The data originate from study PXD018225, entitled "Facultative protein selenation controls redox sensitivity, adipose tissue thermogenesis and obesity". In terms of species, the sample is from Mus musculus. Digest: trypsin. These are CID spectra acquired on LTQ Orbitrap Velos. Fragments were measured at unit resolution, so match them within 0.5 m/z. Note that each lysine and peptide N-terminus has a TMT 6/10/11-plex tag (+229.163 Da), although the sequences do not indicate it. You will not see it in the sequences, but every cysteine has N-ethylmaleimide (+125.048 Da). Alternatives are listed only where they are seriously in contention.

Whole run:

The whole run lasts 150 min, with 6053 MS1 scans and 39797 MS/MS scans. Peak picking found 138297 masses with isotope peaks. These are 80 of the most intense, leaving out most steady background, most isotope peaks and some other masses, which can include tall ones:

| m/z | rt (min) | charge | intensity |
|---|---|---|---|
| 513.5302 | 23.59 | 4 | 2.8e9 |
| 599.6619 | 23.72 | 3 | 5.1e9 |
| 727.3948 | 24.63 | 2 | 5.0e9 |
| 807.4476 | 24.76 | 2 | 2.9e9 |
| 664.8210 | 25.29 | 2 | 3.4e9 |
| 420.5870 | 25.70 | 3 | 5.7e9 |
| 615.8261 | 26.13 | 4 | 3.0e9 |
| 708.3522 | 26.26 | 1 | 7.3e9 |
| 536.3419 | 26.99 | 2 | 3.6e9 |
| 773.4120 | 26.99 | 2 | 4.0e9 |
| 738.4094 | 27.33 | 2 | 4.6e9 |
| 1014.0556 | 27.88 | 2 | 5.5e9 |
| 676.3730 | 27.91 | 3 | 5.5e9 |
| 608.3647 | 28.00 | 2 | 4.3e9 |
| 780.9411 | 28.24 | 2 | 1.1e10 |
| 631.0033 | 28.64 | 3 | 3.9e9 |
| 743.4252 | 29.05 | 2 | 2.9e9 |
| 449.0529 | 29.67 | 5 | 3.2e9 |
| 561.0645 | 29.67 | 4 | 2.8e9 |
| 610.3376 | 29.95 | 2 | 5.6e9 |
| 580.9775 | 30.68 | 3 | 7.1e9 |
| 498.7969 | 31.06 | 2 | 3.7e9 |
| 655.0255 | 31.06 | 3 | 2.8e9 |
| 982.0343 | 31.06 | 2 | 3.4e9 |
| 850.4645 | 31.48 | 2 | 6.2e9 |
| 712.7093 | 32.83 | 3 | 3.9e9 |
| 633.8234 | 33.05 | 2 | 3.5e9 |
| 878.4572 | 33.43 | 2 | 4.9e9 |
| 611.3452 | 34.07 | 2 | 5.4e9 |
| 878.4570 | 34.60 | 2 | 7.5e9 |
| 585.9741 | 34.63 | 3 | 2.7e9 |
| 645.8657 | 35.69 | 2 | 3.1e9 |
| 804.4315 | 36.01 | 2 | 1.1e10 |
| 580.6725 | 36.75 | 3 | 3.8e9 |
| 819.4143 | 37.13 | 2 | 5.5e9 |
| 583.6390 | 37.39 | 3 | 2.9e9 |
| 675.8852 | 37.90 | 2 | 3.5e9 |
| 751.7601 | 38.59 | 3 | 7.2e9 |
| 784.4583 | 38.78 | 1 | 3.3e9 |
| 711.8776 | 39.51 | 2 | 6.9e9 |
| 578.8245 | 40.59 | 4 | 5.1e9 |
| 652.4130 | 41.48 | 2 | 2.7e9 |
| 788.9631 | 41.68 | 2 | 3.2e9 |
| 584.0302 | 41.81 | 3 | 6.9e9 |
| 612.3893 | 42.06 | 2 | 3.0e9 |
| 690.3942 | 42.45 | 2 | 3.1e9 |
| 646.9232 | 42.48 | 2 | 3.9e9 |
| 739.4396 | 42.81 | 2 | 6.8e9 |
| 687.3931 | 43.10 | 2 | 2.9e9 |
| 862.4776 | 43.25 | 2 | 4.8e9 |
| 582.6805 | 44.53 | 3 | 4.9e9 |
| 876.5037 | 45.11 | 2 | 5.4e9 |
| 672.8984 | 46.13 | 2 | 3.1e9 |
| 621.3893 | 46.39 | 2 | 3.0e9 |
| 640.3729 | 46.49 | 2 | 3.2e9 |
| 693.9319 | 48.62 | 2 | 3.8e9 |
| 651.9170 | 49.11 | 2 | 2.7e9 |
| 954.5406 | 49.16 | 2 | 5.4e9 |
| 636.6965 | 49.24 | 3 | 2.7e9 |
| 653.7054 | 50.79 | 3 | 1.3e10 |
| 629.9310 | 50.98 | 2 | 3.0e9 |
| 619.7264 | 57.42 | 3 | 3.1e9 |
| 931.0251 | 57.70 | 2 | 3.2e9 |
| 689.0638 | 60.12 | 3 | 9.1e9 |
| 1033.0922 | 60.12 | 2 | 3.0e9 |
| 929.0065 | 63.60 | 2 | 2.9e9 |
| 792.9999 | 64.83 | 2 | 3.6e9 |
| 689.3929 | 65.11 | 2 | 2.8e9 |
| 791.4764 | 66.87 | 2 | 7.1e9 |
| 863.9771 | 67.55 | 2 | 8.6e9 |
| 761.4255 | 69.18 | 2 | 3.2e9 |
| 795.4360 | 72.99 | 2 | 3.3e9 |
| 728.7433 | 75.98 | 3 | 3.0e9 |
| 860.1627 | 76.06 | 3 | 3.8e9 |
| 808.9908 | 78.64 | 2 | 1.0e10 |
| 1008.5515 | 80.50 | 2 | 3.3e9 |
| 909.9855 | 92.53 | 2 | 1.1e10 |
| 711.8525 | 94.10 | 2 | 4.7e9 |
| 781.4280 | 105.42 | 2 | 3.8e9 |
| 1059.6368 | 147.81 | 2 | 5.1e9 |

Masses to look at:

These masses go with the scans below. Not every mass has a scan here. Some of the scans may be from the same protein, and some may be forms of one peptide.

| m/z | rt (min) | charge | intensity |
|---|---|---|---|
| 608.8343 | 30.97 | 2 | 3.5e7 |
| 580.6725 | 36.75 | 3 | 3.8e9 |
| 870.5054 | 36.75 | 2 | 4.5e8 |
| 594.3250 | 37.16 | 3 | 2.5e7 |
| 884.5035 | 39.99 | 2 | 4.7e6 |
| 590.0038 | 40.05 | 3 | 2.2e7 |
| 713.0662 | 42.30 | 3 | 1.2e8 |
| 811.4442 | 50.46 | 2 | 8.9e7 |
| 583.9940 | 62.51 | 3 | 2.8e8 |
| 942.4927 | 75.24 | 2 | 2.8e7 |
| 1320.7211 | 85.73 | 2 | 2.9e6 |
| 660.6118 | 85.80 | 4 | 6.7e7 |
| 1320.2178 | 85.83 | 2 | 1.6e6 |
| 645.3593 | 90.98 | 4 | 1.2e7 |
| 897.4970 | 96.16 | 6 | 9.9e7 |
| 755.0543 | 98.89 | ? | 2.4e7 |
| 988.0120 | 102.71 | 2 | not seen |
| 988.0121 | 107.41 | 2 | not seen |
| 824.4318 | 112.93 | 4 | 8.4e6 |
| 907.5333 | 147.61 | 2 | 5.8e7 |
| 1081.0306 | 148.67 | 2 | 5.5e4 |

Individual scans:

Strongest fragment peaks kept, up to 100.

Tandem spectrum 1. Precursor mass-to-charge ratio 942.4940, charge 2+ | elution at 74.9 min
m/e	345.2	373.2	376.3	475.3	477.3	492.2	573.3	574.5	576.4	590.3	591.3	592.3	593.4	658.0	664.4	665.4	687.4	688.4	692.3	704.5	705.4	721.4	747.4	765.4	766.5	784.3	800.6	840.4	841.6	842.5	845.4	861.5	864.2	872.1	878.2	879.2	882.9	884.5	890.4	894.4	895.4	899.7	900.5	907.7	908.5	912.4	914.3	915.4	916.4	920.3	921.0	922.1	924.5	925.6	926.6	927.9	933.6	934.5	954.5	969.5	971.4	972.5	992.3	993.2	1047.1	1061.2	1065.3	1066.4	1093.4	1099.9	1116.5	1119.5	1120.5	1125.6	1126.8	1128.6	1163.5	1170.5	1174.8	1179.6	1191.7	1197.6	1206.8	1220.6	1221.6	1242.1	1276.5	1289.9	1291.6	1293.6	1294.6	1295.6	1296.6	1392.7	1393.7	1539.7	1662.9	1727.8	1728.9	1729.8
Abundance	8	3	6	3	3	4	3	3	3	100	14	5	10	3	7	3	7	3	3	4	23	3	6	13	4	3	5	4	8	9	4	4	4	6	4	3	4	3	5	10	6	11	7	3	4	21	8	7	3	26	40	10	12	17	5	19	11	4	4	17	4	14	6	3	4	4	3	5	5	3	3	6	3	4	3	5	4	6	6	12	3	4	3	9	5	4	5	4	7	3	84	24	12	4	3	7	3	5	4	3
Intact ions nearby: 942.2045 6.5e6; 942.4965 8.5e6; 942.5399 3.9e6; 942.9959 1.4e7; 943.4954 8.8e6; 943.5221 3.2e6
Peak assignments:
- 590.3: y5
- 705.4: y6 +D
- 972.5: y9 +GPL
- 1119.5: y10 +F
- 1220.6: y11 +T
- 1291.6: y12 +A
- 1392.7: y13 +T
- 1539.7: y14 +F
- 345.2: b1 +D
- 492.2: b2 +F
- 593.4: b3 +T
- 664.4: b4 +A
- 765.4: b5 +T
- 912.4: b6 +F
- 969.5: b7 +G
- 1066.4: b8 +P
- 1179.6: b9 +L
- 1294.6: b10 +D
- 373.2: y3-NH3
- 573.3: y5-NH3
- 687.4: y6-H2O
- 954.5: y9-H2O
- 747.4: b5-H2O
- 894.4: b6-H2O
- 884.5: a6
- 933.6: prec-H2O^2
- 591.3: y5 13C
- 665.4: b4 13C
- 766.5: b5 13C
- 895.4: b6-H2O 13C
- 1120.5: y10 13C
- 1221.6: y11 13C
- 1295.6: b10 13C
- 1393.7: y13 13C
Putative peptide: DFTATFGPLDSLNTR [almost certain]
Protein: Pyruvate carboxylase, mitochondrial (Pc, Q05920)

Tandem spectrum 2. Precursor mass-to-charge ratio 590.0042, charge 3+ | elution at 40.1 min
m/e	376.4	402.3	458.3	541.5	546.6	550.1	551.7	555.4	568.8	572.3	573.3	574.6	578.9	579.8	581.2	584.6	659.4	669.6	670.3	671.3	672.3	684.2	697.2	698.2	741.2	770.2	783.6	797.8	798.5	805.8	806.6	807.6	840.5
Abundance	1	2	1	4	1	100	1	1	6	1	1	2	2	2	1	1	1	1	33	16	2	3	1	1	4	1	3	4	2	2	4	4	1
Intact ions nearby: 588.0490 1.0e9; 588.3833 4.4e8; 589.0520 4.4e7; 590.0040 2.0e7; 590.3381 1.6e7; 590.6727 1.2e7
Peak assignments:
- 550.1: y9^2
- 670.3: b4
- 783.6: b5 +L
- 684.2: b10^2
- 741.2: b11^2 +N
- 797.8: b12^2 +I
- 671.3: b4 13C
Putative peptide: S(+27.99)LPDLGLRQENIR [highly likely]
Protein: Pyruvate carboxylase, mitochondrial (Pc, Q05920)

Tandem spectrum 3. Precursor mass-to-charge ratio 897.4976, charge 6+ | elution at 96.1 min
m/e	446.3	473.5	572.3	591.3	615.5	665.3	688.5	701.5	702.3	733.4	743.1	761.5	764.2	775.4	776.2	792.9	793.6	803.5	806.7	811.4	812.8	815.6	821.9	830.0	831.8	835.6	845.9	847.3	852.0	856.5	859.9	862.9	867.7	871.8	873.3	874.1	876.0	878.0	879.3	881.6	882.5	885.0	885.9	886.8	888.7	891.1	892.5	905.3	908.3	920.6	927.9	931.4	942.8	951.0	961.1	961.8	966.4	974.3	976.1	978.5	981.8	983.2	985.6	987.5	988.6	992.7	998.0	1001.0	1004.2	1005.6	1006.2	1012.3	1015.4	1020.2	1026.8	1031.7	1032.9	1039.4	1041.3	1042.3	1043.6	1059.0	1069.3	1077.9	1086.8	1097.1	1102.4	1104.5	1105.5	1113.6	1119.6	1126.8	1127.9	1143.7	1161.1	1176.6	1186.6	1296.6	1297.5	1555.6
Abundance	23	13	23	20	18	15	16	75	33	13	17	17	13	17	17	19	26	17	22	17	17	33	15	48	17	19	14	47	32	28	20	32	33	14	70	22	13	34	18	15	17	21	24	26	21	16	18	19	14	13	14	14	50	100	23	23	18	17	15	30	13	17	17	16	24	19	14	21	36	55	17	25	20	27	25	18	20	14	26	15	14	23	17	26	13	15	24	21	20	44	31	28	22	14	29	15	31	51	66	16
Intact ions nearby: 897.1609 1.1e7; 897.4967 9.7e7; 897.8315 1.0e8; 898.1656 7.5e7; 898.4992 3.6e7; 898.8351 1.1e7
Peak assignments: -
Putative peptide: not identified

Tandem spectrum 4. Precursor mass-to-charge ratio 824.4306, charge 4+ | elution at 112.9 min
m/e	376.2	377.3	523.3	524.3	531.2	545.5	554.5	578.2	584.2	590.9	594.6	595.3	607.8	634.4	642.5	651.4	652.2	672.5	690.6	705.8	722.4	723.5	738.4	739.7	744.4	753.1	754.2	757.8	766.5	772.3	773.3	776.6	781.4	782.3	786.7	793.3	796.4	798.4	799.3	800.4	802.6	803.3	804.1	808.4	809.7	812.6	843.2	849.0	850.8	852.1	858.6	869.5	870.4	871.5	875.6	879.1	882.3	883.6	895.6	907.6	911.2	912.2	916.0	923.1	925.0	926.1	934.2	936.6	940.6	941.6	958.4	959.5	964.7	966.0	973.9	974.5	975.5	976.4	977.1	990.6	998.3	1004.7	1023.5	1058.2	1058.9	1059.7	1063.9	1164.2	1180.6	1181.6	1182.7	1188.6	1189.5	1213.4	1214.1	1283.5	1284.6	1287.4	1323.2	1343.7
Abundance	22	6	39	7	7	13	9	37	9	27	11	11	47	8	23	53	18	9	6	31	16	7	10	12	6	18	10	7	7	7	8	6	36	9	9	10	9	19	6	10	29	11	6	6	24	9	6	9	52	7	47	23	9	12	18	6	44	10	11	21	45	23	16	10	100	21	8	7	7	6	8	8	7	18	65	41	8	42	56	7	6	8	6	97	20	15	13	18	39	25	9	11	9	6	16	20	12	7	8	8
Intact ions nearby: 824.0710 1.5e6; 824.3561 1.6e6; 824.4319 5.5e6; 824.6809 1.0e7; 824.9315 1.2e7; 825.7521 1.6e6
Peak assignments:
- 376.2: y1 +K
- 651.4: y3 +QF
- 722.4: y4 +A
- 869.5: y5 +F
- 1180.6: y8 +PDV
- 590.9: y8^2
- 1343.7: y9 +Y
- 672.5: y9^2
- 773.3: y11^2 +AM
- 796.4: b12^2
- 875.6: b14^2 +SA
- 911.2: b15^2 +A
- 607.8: b15^3
- 976.4: b16^2 +M
- 1058.2: b17^2 +Y
- 705.8: b17^3
- 1164.2: b19^2 +PD
- 1214.1: b20^2 +V
- 1287.4: b21^2 +F
- 858.6: b21^3
- 882.3: b22^3 +A
- 925.0: b23^3 +Q
- 973.9: b24^3 +F
- 634.4: y3-NH3
- 523.3: y2 or b2
- 738.4: b18^3 or y10^2
- 377.3: y1 13C
- 723.5: y4 13C
- 870.4: y5 13C
- 1181.6: y8 13C
Putative peptide: RHGEEVTPEDVLSAAMYPDVFAQFK [almost certain]
Protein: Pyruvate carboxylase, mitochondrial (Pc, Q05920)

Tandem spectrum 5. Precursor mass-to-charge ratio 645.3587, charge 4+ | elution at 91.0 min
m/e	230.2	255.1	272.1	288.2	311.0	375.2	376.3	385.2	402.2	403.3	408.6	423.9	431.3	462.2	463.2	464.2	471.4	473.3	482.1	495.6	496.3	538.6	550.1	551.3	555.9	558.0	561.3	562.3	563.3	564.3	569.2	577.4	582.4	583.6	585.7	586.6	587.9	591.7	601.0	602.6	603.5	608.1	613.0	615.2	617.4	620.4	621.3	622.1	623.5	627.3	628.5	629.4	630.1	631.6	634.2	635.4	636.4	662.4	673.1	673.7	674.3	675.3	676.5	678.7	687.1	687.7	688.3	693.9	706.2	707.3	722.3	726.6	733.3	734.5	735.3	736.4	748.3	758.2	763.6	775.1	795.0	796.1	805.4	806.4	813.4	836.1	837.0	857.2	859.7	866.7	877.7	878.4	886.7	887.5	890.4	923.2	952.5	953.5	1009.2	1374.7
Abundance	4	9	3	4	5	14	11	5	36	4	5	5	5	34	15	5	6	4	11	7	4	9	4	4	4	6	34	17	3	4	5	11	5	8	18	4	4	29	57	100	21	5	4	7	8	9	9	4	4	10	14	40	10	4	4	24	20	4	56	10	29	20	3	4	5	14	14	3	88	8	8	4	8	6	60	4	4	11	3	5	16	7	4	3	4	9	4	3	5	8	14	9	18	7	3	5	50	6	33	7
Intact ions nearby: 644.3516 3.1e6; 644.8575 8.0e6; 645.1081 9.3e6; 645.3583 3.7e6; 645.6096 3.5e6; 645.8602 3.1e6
Peak assignments:
- 288.2: y2 +LR
- 375.2: y3 +S
- 462.2: y4 +S
- 561.3: y5 +V
- 805.4: y7 +ML
- 687.7: y12^2
- 620.4: b4
- 733.3: b5 +L
- 602.6: b7^2 +LK
- 722.3: b10^2 +PAA
- 836.1: b11^2 +C
- 886.7: b12^2 +T
- 877.7: b12-H2O^2
- 463.2: y4 13C
- 562.3: y5 13C
Putative peptide: DM(+15.99)AGLLKPAACTMLVSSLR selected as M+2 [almost certain]
Protein: Pyruvate carboxylase, mitochondrial (Pc, Q05920)

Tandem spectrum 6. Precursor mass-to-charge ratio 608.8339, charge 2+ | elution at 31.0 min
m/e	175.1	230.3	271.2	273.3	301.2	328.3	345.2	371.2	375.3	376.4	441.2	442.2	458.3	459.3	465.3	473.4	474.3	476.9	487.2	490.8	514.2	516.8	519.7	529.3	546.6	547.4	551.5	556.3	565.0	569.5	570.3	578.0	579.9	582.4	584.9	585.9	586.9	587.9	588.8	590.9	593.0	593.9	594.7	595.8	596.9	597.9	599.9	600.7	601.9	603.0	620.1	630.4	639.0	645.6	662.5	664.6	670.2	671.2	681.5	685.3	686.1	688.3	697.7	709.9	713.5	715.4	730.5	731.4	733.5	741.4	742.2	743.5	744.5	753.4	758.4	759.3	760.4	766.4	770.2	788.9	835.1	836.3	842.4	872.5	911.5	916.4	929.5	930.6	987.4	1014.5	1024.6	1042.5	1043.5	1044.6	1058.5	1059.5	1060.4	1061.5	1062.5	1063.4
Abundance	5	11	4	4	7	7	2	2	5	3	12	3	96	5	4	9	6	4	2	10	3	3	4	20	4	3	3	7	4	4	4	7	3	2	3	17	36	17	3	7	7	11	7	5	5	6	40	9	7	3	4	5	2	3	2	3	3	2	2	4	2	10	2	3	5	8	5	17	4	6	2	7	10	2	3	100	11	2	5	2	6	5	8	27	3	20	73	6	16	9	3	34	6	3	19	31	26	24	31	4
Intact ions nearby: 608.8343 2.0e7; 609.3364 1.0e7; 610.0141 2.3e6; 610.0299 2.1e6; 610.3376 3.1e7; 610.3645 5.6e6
Peak assignments:
- 175.1: y1 +R
- 345.2: y3 +GI
- 458.3: y4 +L
- 688.3: y6 +TE
- 916.4: y7 +C
- 301.2: b1 +A
- 529.3: b2 +C
- 630.4: b3 +T
- 759.3: b4 +E
- 872.5: b5 +L
- 929.5: b6 +G
- 1042.5: b7 +I
- 441.2: y4-NH3
- 741.4: b4-H2O
- 911.5: b6-H2O
- 1014.5: a7
- 599.9: prec-H2O^2
- 442.2: y4-NH3 13C
- 459.3: y4 13C
- 742.2: b4-H2O 13C
- 760.4: b4 13C
- 930.6: b6 13C
- 1043.5: b7 13C
Putative peptide: ACTELGIR [almost certain]
Protein: Pyruvate carboxylase, mitochondrial (Pc, Q05920)

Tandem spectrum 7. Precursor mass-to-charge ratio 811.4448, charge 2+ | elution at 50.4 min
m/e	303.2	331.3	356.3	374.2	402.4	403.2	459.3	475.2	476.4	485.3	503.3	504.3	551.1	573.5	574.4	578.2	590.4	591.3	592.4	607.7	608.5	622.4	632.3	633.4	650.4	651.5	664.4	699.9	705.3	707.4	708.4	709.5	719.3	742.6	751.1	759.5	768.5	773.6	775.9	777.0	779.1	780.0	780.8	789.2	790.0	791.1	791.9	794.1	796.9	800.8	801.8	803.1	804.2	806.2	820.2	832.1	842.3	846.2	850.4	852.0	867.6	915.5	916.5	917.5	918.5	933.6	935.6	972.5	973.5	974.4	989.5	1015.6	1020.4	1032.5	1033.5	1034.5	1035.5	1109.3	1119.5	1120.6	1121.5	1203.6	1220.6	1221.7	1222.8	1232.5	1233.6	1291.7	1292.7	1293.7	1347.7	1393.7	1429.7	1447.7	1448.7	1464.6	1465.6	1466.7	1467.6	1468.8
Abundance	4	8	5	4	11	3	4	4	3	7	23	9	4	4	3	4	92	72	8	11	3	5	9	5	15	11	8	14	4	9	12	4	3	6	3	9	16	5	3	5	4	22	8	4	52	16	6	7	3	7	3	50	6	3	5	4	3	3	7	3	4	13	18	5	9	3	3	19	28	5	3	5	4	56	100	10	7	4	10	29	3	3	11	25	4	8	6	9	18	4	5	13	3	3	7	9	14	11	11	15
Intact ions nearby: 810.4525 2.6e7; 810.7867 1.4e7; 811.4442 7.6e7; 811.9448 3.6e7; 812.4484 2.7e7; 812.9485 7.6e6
Compared with scan 1, the neutral mass is about 262.10 Da lighter. Recurring here: that scan's y5, y6, y9, y11 and y12. Moved by the same mass: that scan's b3 to 331.3 (b1 here), b4 to 402.4 (b2 here), b6 to 650.4 (b4 here), b7 to 707.4 (b5 here), b10 to 1032.5 (b8 here).
Peak assignments:
- 590.4: y5
- 705.3: y6 +D
- 915.5: y8 +PL
- 972.5: y9 +G
- 1220.6: y11 +TF
- 1291.7: y12 +A
- 331.3: b1 +T
- 402.4: b2 +A
- 650.4: b4 +TF
- 707.4: b5 +G
- 1032.5: b8 +PLD
- 1447.7: b12
- 1203.6: y11-NH3
- 632.3: b4-H2O
- 1429.7: b12-H2O
- 303.2: a1
- 374.2: a2
- 622.4: a4
- 503.3: y4 or b3
- 1119.5: y10 or b9
- 403.2: b2 13C
Putative peptide: TATFGPLDSLNTR [almost certain]
Protein: Pyruvate carboxylase, mitochondrial (Pc, Q05920)

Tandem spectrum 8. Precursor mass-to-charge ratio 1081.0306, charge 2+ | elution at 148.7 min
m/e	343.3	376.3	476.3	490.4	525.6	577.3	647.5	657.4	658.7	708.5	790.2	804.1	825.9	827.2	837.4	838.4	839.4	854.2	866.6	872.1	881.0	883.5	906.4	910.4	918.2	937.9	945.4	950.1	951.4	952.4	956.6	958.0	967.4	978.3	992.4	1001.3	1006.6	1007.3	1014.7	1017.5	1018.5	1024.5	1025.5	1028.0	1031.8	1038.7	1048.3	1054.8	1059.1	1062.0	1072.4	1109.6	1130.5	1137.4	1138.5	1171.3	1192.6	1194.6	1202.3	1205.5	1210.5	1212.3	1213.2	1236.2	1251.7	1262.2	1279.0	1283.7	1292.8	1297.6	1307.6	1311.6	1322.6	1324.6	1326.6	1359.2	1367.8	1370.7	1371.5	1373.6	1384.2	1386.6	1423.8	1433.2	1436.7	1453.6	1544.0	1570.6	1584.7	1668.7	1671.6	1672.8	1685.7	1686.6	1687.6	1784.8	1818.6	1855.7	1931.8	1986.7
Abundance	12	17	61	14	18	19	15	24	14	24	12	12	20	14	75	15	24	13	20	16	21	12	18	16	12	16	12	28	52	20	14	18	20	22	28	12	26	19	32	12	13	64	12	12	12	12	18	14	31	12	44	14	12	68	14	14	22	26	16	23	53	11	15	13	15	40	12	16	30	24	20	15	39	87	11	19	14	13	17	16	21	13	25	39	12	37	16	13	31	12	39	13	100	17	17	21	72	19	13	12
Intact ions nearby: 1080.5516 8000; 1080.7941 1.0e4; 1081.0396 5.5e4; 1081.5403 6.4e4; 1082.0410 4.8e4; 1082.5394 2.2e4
Peak assignments:
- 476.3: y4
- 839.4: y7 +TFD
- 910.4: y8 +A
- 967.4: y9 +G
- 1024.5: y10 +G
- 1210.5: y11 +W
- 1324.6: y12 +N
- 1453.6: y13 +E
- 1584.7: y14 +M
- 1671.6: y15 +S
- 1818.6: y16 +F
- 343.3: b1 +L
- 490.4: b2 +F
- 577.3: b3 +S
- 708.5: b4 +M
- 837.4: b5 +E
- 951.4: b6 +N
- 1137.4: b7 +W
- 1194.6: b8 +G
- 1251.7: b9 +G
- 1322.6: b10 +A
- 1423.8: b11 +T
- 1570.6: b12 +F
- 1685.7: b13 +D
- 1784.8: b14 +V
- 1307.6: y12-NH3
- 1668.7: b13-NH3
- 1109.6: a7
- 1072.4: prec-H2O^2
- 838.4: b5 13C
- 952.4: b6 13C
- 1025.5: y10 13C
- 1138.5: b7 13C
- 1672.8: y15 13C
- 1686.6: b13 13C
Putative peptide: LFSMENWGGATFDVAMR [almost certain]
Protein: Pyruvate carboxylase, mitochondrial (Pc, Q05920)

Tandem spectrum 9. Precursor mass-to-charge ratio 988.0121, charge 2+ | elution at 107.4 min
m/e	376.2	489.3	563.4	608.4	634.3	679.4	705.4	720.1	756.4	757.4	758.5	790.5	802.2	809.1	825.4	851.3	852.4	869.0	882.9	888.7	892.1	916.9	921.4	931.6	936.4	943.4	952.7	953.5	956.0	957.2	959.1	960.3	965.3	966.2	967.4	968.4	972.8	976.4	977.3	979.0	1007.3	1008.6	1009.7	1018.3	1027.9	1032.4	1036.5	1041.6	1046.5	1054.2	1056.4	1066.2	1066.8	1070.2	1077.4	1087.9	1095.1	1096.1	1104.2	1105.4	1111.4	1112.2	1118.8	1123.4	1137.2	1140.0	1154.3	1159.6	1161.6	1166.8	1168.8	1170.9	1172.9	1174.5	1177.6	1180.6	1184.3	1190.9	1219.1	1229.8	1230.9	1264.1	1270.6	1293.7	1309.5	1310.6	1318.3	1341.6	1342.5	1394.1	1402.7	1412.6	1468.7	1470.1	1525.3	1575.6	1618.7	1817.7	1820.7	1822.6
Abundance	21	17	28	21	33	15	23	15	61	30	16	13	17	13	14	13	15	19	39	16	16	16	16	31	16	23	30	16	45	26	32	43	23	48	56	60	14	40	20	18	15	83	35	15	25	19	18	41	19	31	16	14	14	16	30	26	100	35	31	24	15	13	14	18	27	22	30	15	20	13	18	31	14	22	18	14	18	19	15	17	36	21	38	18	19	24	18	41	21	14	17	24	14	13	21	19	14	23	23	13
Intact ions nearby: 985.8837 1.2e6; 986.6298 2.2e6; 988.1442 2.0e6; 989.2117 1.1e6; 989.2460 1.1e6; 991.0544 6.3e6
Peak assignments:
- 376.2: y1 +K
- 608.4: y3 +TM
- 679.4: y4 +A
- 1008.6: y6 +CT
- 1123.4: y7 +D
- 1270.6: y8 +F
- 1341.6: y9 +A
- 1412.6: y10 +A
- 563.4: b3 +GLY
- 634.3: b4 +A
- 705.4: b5 +A
- 852.4: b6 +F
- 967.4: b7 +D
- 1468.7: b11
- 489.3: y2-H2O
- 1177.6: b8-H2O
- 979.0: prec-H2O^2
- 1009.7: y6 13C
- 1342.5: y9 13C
Putative peptide: GLYAAFDCTATMK [almost certain]
Protein: Pyruvate carboxylase, mitochondrial (Pc, Q05920)

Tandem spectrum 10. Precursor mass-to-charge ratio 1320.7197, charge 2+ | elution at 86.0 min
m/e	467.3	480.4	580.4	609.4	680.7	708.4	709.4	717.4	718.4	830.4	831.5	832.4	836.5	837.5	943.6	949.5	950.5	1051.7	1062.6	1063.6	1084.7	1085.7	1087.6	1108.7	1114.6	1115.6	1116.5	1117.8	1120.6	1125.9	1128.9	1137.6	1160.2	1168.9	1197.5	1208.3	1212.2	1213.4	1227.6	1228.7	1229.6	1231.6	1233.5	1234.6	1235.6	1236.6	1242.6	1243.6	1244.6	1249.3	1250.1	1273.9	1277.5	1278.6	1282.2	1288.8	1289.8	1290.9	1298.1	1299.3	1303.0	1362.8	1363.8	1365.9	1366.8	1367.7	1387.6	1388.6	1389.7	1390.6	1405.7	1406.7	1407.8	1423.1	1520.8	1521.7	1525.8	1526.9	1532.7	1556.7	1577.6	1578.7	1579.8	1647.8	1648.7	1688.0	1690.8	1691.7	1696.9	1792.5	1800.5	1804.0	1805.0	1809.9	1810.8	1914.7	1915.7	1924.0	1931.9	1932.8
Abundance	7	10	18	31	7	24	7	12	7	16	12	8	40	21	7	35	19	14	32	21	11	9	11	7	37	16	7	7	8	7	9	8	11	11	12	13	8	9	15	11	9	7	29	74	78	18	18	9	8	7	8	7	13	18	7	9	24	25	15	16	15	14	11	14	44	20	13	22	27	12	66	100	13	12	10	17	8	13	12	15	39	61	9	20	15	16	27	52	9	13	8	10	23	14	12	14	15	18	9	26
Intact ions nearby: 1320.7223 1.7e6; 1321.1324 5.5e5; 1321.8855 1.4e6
Peak assignments:
- 467.3: y3 +YER
- 580.4: y4 +L
- 717.4: y5 +H
- 830.4: y6 +L
- 943.6: y7 +I
- 1114.6: y9 +GN
- 1277.5: y10 +Y
- 1405.7: y11 +Q
- 1520.8: y12 +D
- 1577.6: y13 +G
- 1690.8: y14 +L
- 1804.0: y15 +I
- 1931.9: y16 +Q
- 480.4: b2 +HI
- 609.4: b3 +E
- 708.4: b4 +V
- 836.5: b5 +Q
- 949.5: b6 +I
- 1062.6: b7 +L
- 1234.6: b9 +GD
- 1362.8: b10 +Q
- 1525.8: b11 +Y
- 1696.9: b13 +GN
- 1809.9: b14 +I
- 1388.6: y11-NH3
- 709.4: b4 13C
- 718.4: y5 13C
- 837.5: b5 13C
- 950.5: b6 13C
- 1063.6: b7 13C
- 1115.6: y9 13C
- 1363.8: b10 13C
- 1810.8: b14 13C
Putative peptide: HIEVQILGDQYGNILHLYER selected as M+1 [highly likely]
Protein: Pyruvate carboxylase, mitochondrial (Pc, Q05920)

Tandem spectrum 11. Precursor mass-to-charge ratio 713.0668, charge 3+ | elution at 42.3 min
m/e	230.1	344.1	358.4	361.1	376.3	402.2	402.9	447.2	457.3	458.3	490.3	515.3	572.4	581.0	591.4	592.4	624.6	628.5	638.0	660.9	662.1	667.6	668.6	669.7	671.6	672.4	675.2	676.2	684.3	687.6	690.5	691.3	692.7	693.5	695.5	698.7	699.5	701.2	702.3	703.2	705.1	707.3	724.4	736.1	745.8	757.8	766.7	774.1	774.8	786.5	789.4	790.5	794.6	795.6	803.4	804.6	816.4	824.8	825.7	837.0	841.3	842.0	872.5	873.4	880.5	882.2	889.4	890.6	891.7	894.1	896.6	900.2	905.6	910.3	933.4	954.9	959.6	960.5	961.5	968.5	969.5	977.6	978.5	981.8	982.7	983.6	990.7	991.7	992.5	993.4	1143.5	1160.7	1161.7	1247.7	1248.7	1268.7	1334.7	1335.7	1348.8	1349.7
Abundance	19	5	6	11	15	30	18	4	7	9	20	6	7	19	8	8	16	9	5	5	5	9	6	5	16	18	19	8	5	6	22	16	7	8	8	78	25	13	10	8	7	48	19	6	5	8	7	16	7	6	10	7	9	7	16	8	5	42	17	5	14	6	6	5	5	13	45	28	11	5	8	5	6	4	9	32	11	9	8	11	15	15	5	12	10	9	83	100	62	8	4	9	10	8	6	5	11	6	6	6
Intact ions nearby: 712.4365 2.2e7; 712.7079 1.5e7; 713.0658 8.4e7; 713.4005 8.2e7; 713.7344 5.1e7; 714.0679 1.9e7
Peak assignments:
- 376.3: y1 +K
- 1160.7: y8
- 581.0: y8^2
- 1247.7: y9 +S
- 624.6: y9^2
- 1348.8: y10 +T
- 675.2: y10^2
- 724.4: y11^2 +V
- 774.1: y12^2 +V
- 824.8: y13^2 +T
- 889.4: y14^2 +E
- 361.1: b1 +M
- 490.3: b2 +E
- 591.4: b3 +T
- 690.5: b4 +V
- 789.4: b5 +V
- 977.6: b7 +TS
- 1334.7: b10 +PME
- 358.4: y1-H2O
- 628.5: y3-NH3
- 672.4: b4-H2O
- 959.6: b7-H2O
- 794.6: b13-H2O^2
- 803.4: y5 or b13^2
- 707.3: prec-H2O^3
- 978.5: b7 13C
- 1248.7: y9 13C
- 1335.7: b10 13C
- 1349.7: y10 13C
Putative peptide: METVVTSPMEGTIRK [almost certain]
Protein: Pyruvate carboxylase, mitochondrial (Pc, Q05920)

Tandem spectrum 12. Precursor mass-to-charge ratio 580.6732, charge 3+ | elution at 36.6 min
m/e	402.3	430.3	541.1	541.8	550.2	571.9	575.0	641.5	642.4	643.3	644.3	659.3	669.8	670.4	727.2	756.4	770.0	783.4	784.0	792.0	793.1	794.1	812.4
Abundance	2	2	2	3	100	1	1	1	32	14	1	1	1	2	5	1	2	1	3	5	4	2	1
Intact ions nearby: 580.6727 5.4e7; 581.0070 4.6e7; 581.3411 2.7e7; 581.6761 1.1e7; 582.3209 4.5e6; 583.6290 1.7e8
Compared with scan 2, the neutral mass is about 27.99 Da lighter. The peaks in common include that scan's y9^2. Shifted by that mass, divided by the ion's charge: that scan's b4 to 642.4, b11^2 to 727.2.
Peak assignments:
- 550.2: y9^2
- 430.3: b2 +SL
- 642.4: b4 +PD
- 727.2: b11^2
- 643.3: b4 13C
Putative peptide: SLPDLGLRQENIR [almost certain]
Protein: Pyruvate carboxylase, mitochondrial (Pc, Q05920)

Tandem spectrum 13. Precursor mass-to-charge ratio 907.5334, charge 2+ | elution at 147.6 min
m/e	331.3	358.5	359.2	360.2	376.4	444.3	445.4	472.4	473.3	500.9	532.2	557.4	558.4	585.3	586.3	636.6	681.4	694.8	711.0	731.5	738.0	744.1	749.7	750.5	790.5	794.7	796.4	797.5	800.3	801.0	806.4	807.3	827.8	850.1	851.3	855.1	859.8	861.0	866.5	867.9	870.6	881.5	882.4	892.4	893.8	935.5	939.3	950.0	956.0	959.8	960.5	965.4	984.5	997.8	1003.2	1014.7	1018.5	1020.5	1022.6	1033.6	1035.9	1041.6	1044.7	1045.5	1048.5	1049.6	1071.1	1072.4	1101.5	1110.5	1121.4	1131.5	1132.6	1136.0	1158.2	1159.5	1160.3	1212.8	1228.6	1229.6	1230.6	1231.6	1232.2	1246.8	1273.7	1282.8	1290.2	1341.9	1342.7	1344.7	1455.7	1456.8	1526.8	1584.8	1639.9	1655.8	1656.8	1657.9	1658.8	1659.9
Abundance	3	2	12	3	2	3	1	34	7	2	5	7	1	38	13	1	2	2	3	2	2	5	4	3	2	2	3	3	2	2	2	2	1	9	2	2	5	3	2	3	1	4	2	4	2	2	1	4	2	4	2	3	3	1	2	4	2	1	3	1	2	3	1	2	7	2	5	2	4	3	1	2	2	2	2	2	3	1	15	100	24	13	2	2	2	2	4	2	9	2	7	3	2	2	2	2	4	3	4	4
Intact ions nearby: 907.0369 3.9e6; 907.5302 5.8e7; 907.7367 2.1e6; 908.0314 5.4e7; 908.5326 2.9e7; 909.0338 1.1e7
Peak assignments:
- 532.2: y4
- 1229.6: y10
- 1342.7: y11 +I
- 359.2: b1 +E
- 472.4: b2 +L
- 585.3: b3 +I
- 796.4: b5 +PN
- 1282.8: b9
- 1526.8: b11 +ML
- 1639.9: b12 +L
- 444.3: a2
- 557.4: a3
- 881.5: a6
- 360.2: b1 13C
- 473.3: b2 13C
- 586.3: b3 13C
- 1230.6: y10 13C
Putative peptide: ELIPNIPFQ(+0.98)MLLR [more likely than not] or ELIPN(+0.98)IPFQMLLR [less likely]
Positional isomers that this scan does not fully resolve.
Protein: Pyruvate carboxylase, mitochondrial (Pc, Q05920)

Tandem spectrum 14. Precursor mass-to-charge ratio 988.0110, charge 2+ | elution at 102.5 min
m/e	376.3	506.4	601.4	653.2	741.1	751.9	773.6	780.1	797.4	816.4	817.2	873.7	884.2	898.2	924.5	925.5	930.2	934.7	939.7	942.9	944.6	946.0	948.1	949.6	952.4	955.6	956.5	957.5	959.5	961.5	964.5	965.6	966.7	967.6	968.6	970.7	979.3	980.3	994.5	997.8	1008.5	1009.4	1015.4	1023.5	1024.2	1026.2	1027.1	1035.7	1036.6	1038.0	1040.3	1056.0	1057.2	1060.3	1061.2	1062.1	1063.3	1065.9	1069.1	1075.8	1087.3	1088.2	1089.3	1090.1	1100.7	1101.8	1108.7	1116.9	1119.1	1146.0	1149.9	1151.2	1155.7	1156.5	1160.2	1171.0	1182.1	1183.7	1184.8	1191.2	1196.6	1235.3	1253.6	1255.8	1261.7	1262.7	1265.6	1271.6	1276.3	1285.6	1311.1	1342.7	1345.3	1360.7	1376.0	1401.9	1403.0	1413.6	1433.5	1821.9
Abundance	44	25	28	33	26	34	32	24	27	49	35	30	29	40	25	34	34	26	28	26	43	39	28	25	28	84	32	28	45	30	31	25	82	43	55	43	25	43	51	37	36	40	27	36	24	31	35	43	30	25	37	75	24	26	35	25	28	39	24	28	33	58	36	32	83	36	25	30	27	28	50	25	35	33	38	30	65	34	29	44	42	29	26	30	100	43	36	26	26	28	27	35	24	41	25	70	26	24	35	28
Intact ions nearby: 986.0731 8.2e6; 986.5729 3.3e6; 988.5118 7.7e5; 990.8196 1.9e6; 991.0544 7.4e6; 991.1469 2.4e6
Peak assignments:
- 376.3: y1 +K
- 1008.5: y6
- 1253.6: y8-NH3
- 949.6: b7-H2O
- 979.3: prec-H2O^2
Putative peptide: GLYAAFDCTATMK [highly likely]
Protein: Pyruvate carboxylase, mitochondrial (Pc, Q05920)

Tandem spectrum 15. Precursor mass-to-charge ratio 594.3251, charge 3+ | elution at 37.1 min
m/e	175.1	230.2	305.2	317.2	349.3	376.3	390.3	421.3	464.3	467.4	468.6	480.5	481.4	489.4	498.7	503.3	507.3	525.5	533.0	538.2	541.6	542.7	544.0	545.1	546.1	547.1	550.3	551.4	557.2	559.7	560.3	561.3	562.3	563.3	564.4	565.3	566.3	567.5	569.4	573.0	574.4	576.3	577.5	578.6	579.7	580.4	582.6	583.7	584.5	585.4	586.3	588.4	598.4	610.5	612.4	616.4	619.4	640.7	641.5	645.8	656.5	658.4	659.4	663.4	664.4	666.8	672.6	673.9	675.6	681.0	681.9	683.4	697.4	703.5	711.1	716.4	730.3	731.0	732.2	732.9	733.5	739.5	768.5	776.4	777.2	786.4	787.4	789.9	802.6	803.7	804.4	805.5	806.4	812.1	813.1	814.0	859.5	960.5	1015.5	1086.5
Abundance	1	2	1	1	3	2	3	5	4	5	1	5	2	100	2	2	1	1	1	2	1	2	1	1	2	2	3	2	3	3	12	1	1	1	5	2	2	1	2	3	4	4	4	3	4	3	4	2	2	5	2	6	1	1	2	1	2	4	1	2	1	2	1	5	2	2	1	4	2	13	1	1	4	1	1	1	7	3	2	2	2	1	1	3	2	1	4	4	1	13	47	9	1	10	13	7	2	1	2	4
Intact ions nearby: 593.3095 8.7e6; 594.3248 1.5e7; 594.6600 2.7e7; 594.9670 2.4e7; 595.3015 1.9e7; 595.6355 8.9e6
Peak assignments:
- 421.3: y3 +VFR
- 550.3: y4 +E
- 663.4: y5 +I
- 489.4: y8^2 +TGR
- 732.9: y12^2
- 464.3: b2 +SF
- 804.4: b5 +QPD
- 681.0: b10^2
- 803.7: b12^2 +VF
- 574.4: b3-H2O
- 787.4: b5-NH3
- 564.4: a3
- 664.4: y5 13C
- 805.5: b5 13C
Putative peptide: SFQPDTGRIEVFR [highly likely]
Protein: Pyruvate carboxylase, mitochondrial (Pc, Q05920)

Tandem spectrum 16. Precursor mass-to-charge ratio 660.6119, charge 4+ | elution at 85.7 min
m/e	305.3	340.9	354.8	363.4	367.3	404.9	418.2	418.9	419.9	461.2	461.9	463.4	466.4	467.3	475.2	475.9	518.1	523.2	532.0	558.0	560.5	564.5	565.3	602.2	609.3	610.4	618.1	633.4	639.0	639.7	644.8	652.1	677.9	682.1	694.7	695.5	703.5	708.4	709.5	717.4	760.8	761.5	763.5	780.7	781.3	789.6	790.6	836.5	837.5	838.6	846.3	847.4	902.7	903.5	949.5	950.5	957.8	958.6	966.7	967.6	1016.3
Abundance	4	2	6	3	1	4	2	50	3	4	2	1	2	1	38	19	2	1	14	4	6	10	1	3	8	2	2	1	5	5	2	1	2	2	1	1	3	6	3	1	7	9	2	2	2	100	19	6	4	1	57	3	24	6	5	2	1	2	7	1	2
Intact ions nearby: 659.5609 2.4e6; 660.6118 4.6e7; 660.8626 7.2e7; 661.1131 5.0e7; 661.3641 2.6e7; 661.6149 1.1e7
Peak assignments:
- 703.5: y11^2
- 760.8: y12^2 +D
- 789.6: y13^2 +G
- 846.3: y14^2 +L
- 564.5: y14^3
- 902.7: y15^2 +I
- 966.7: y16^2 +Q
- 609.3: b3 +HIE
- 305.3: b3^2
- 708.4: b4 +V
- 354.8: b4^2
- 836.5: b5 +Q
- 418.9: b5^2
- 949.5: b6 +I
- 475.2: b6^2
- 532.0: b7^2 +L
- 560.5: b8^2 +G
- 682.1: b10^2 +DQ
- 610.4: b3 13C
- 709.5: b4 13C
- 837.5: b5 13C
- 950.5: b6 13C
Putative peptide: HIEVQILGDQYGNILHLYER [almost certain]
Protein: Pyruvate carboxylase, mitochondrial (Pc, Q05920)

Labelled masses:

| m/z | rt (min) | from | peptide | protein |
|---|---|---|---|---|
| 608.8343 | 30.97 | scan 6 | ACTELGIR | Pc |
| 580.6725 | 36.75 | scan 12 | SLPDLGLRQENIR | Pc |
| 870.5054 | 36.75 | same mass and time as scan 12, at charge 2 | SLPDLGLRQENIR | Pc |
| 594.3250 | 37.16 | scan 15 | SFQPDTGRIEVFR | Pc |
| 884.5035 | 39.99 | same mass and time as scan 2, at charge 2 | S(+27.99)LPDLGLRQENIR | Pc |
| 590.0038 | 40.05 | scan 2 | S(+27.99)LPDLGLRQENIR | Pc |
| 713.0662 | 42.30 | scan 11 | METVVTSPMEGTIRK | Pc |
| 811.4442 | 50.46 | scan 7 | TATFGPLDSLNTR | Pc |
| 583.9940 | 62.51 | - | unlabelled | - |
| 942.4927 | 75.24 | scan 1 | DFTATFGPLDSLNTR | Pc |
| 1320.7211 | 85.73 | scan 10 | HIEVQILGDQYGNILHLYER selected as M+1 | Pc |
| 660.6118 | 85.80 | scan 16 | HIEVQILGDQYGNILHLYER | Pc |
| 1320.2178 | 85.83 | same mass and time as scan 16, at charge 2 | HIEVQILGDQYGNILHLYER | Pc |
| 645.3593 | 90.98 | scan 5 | DM(+15.99)AGLLKPAACTMLVSSLR selected as M+2 | Pc |
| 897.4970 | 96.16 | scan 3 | unlabelled | - |
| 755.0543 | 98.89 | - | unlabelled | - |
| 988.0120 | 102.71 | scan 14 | GLYAAFDCTATMK | Pc |
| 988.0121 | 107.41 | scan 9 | GLYAAFDCTATMK | Pc |
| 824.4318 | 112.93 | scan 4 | RHGEEVTPEDVLSAAMYPDVFAQFK | Pc |
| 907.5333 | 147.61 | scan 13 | ELIPNIPFQ(+0.98)MLLR (site uncertain) | Pc |
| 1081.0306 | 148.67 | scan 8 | LFSMENWGGATFDVAMR | Pc |

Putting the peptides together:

- Scans 1, 2, 4, 5, 6, 7, 8, 9, 10, 11, 12, 13, 14, 15 and 16: 12 peptides of Pyruvate carboxylase, mitochondrial (Pc, Q05920). These scans cover residues 55-62, 244-263, 356-368, 386-398, 601-617, 632-644, 742-760, 843-855, 997-1036 and 1145-1159 of its 1178 residues.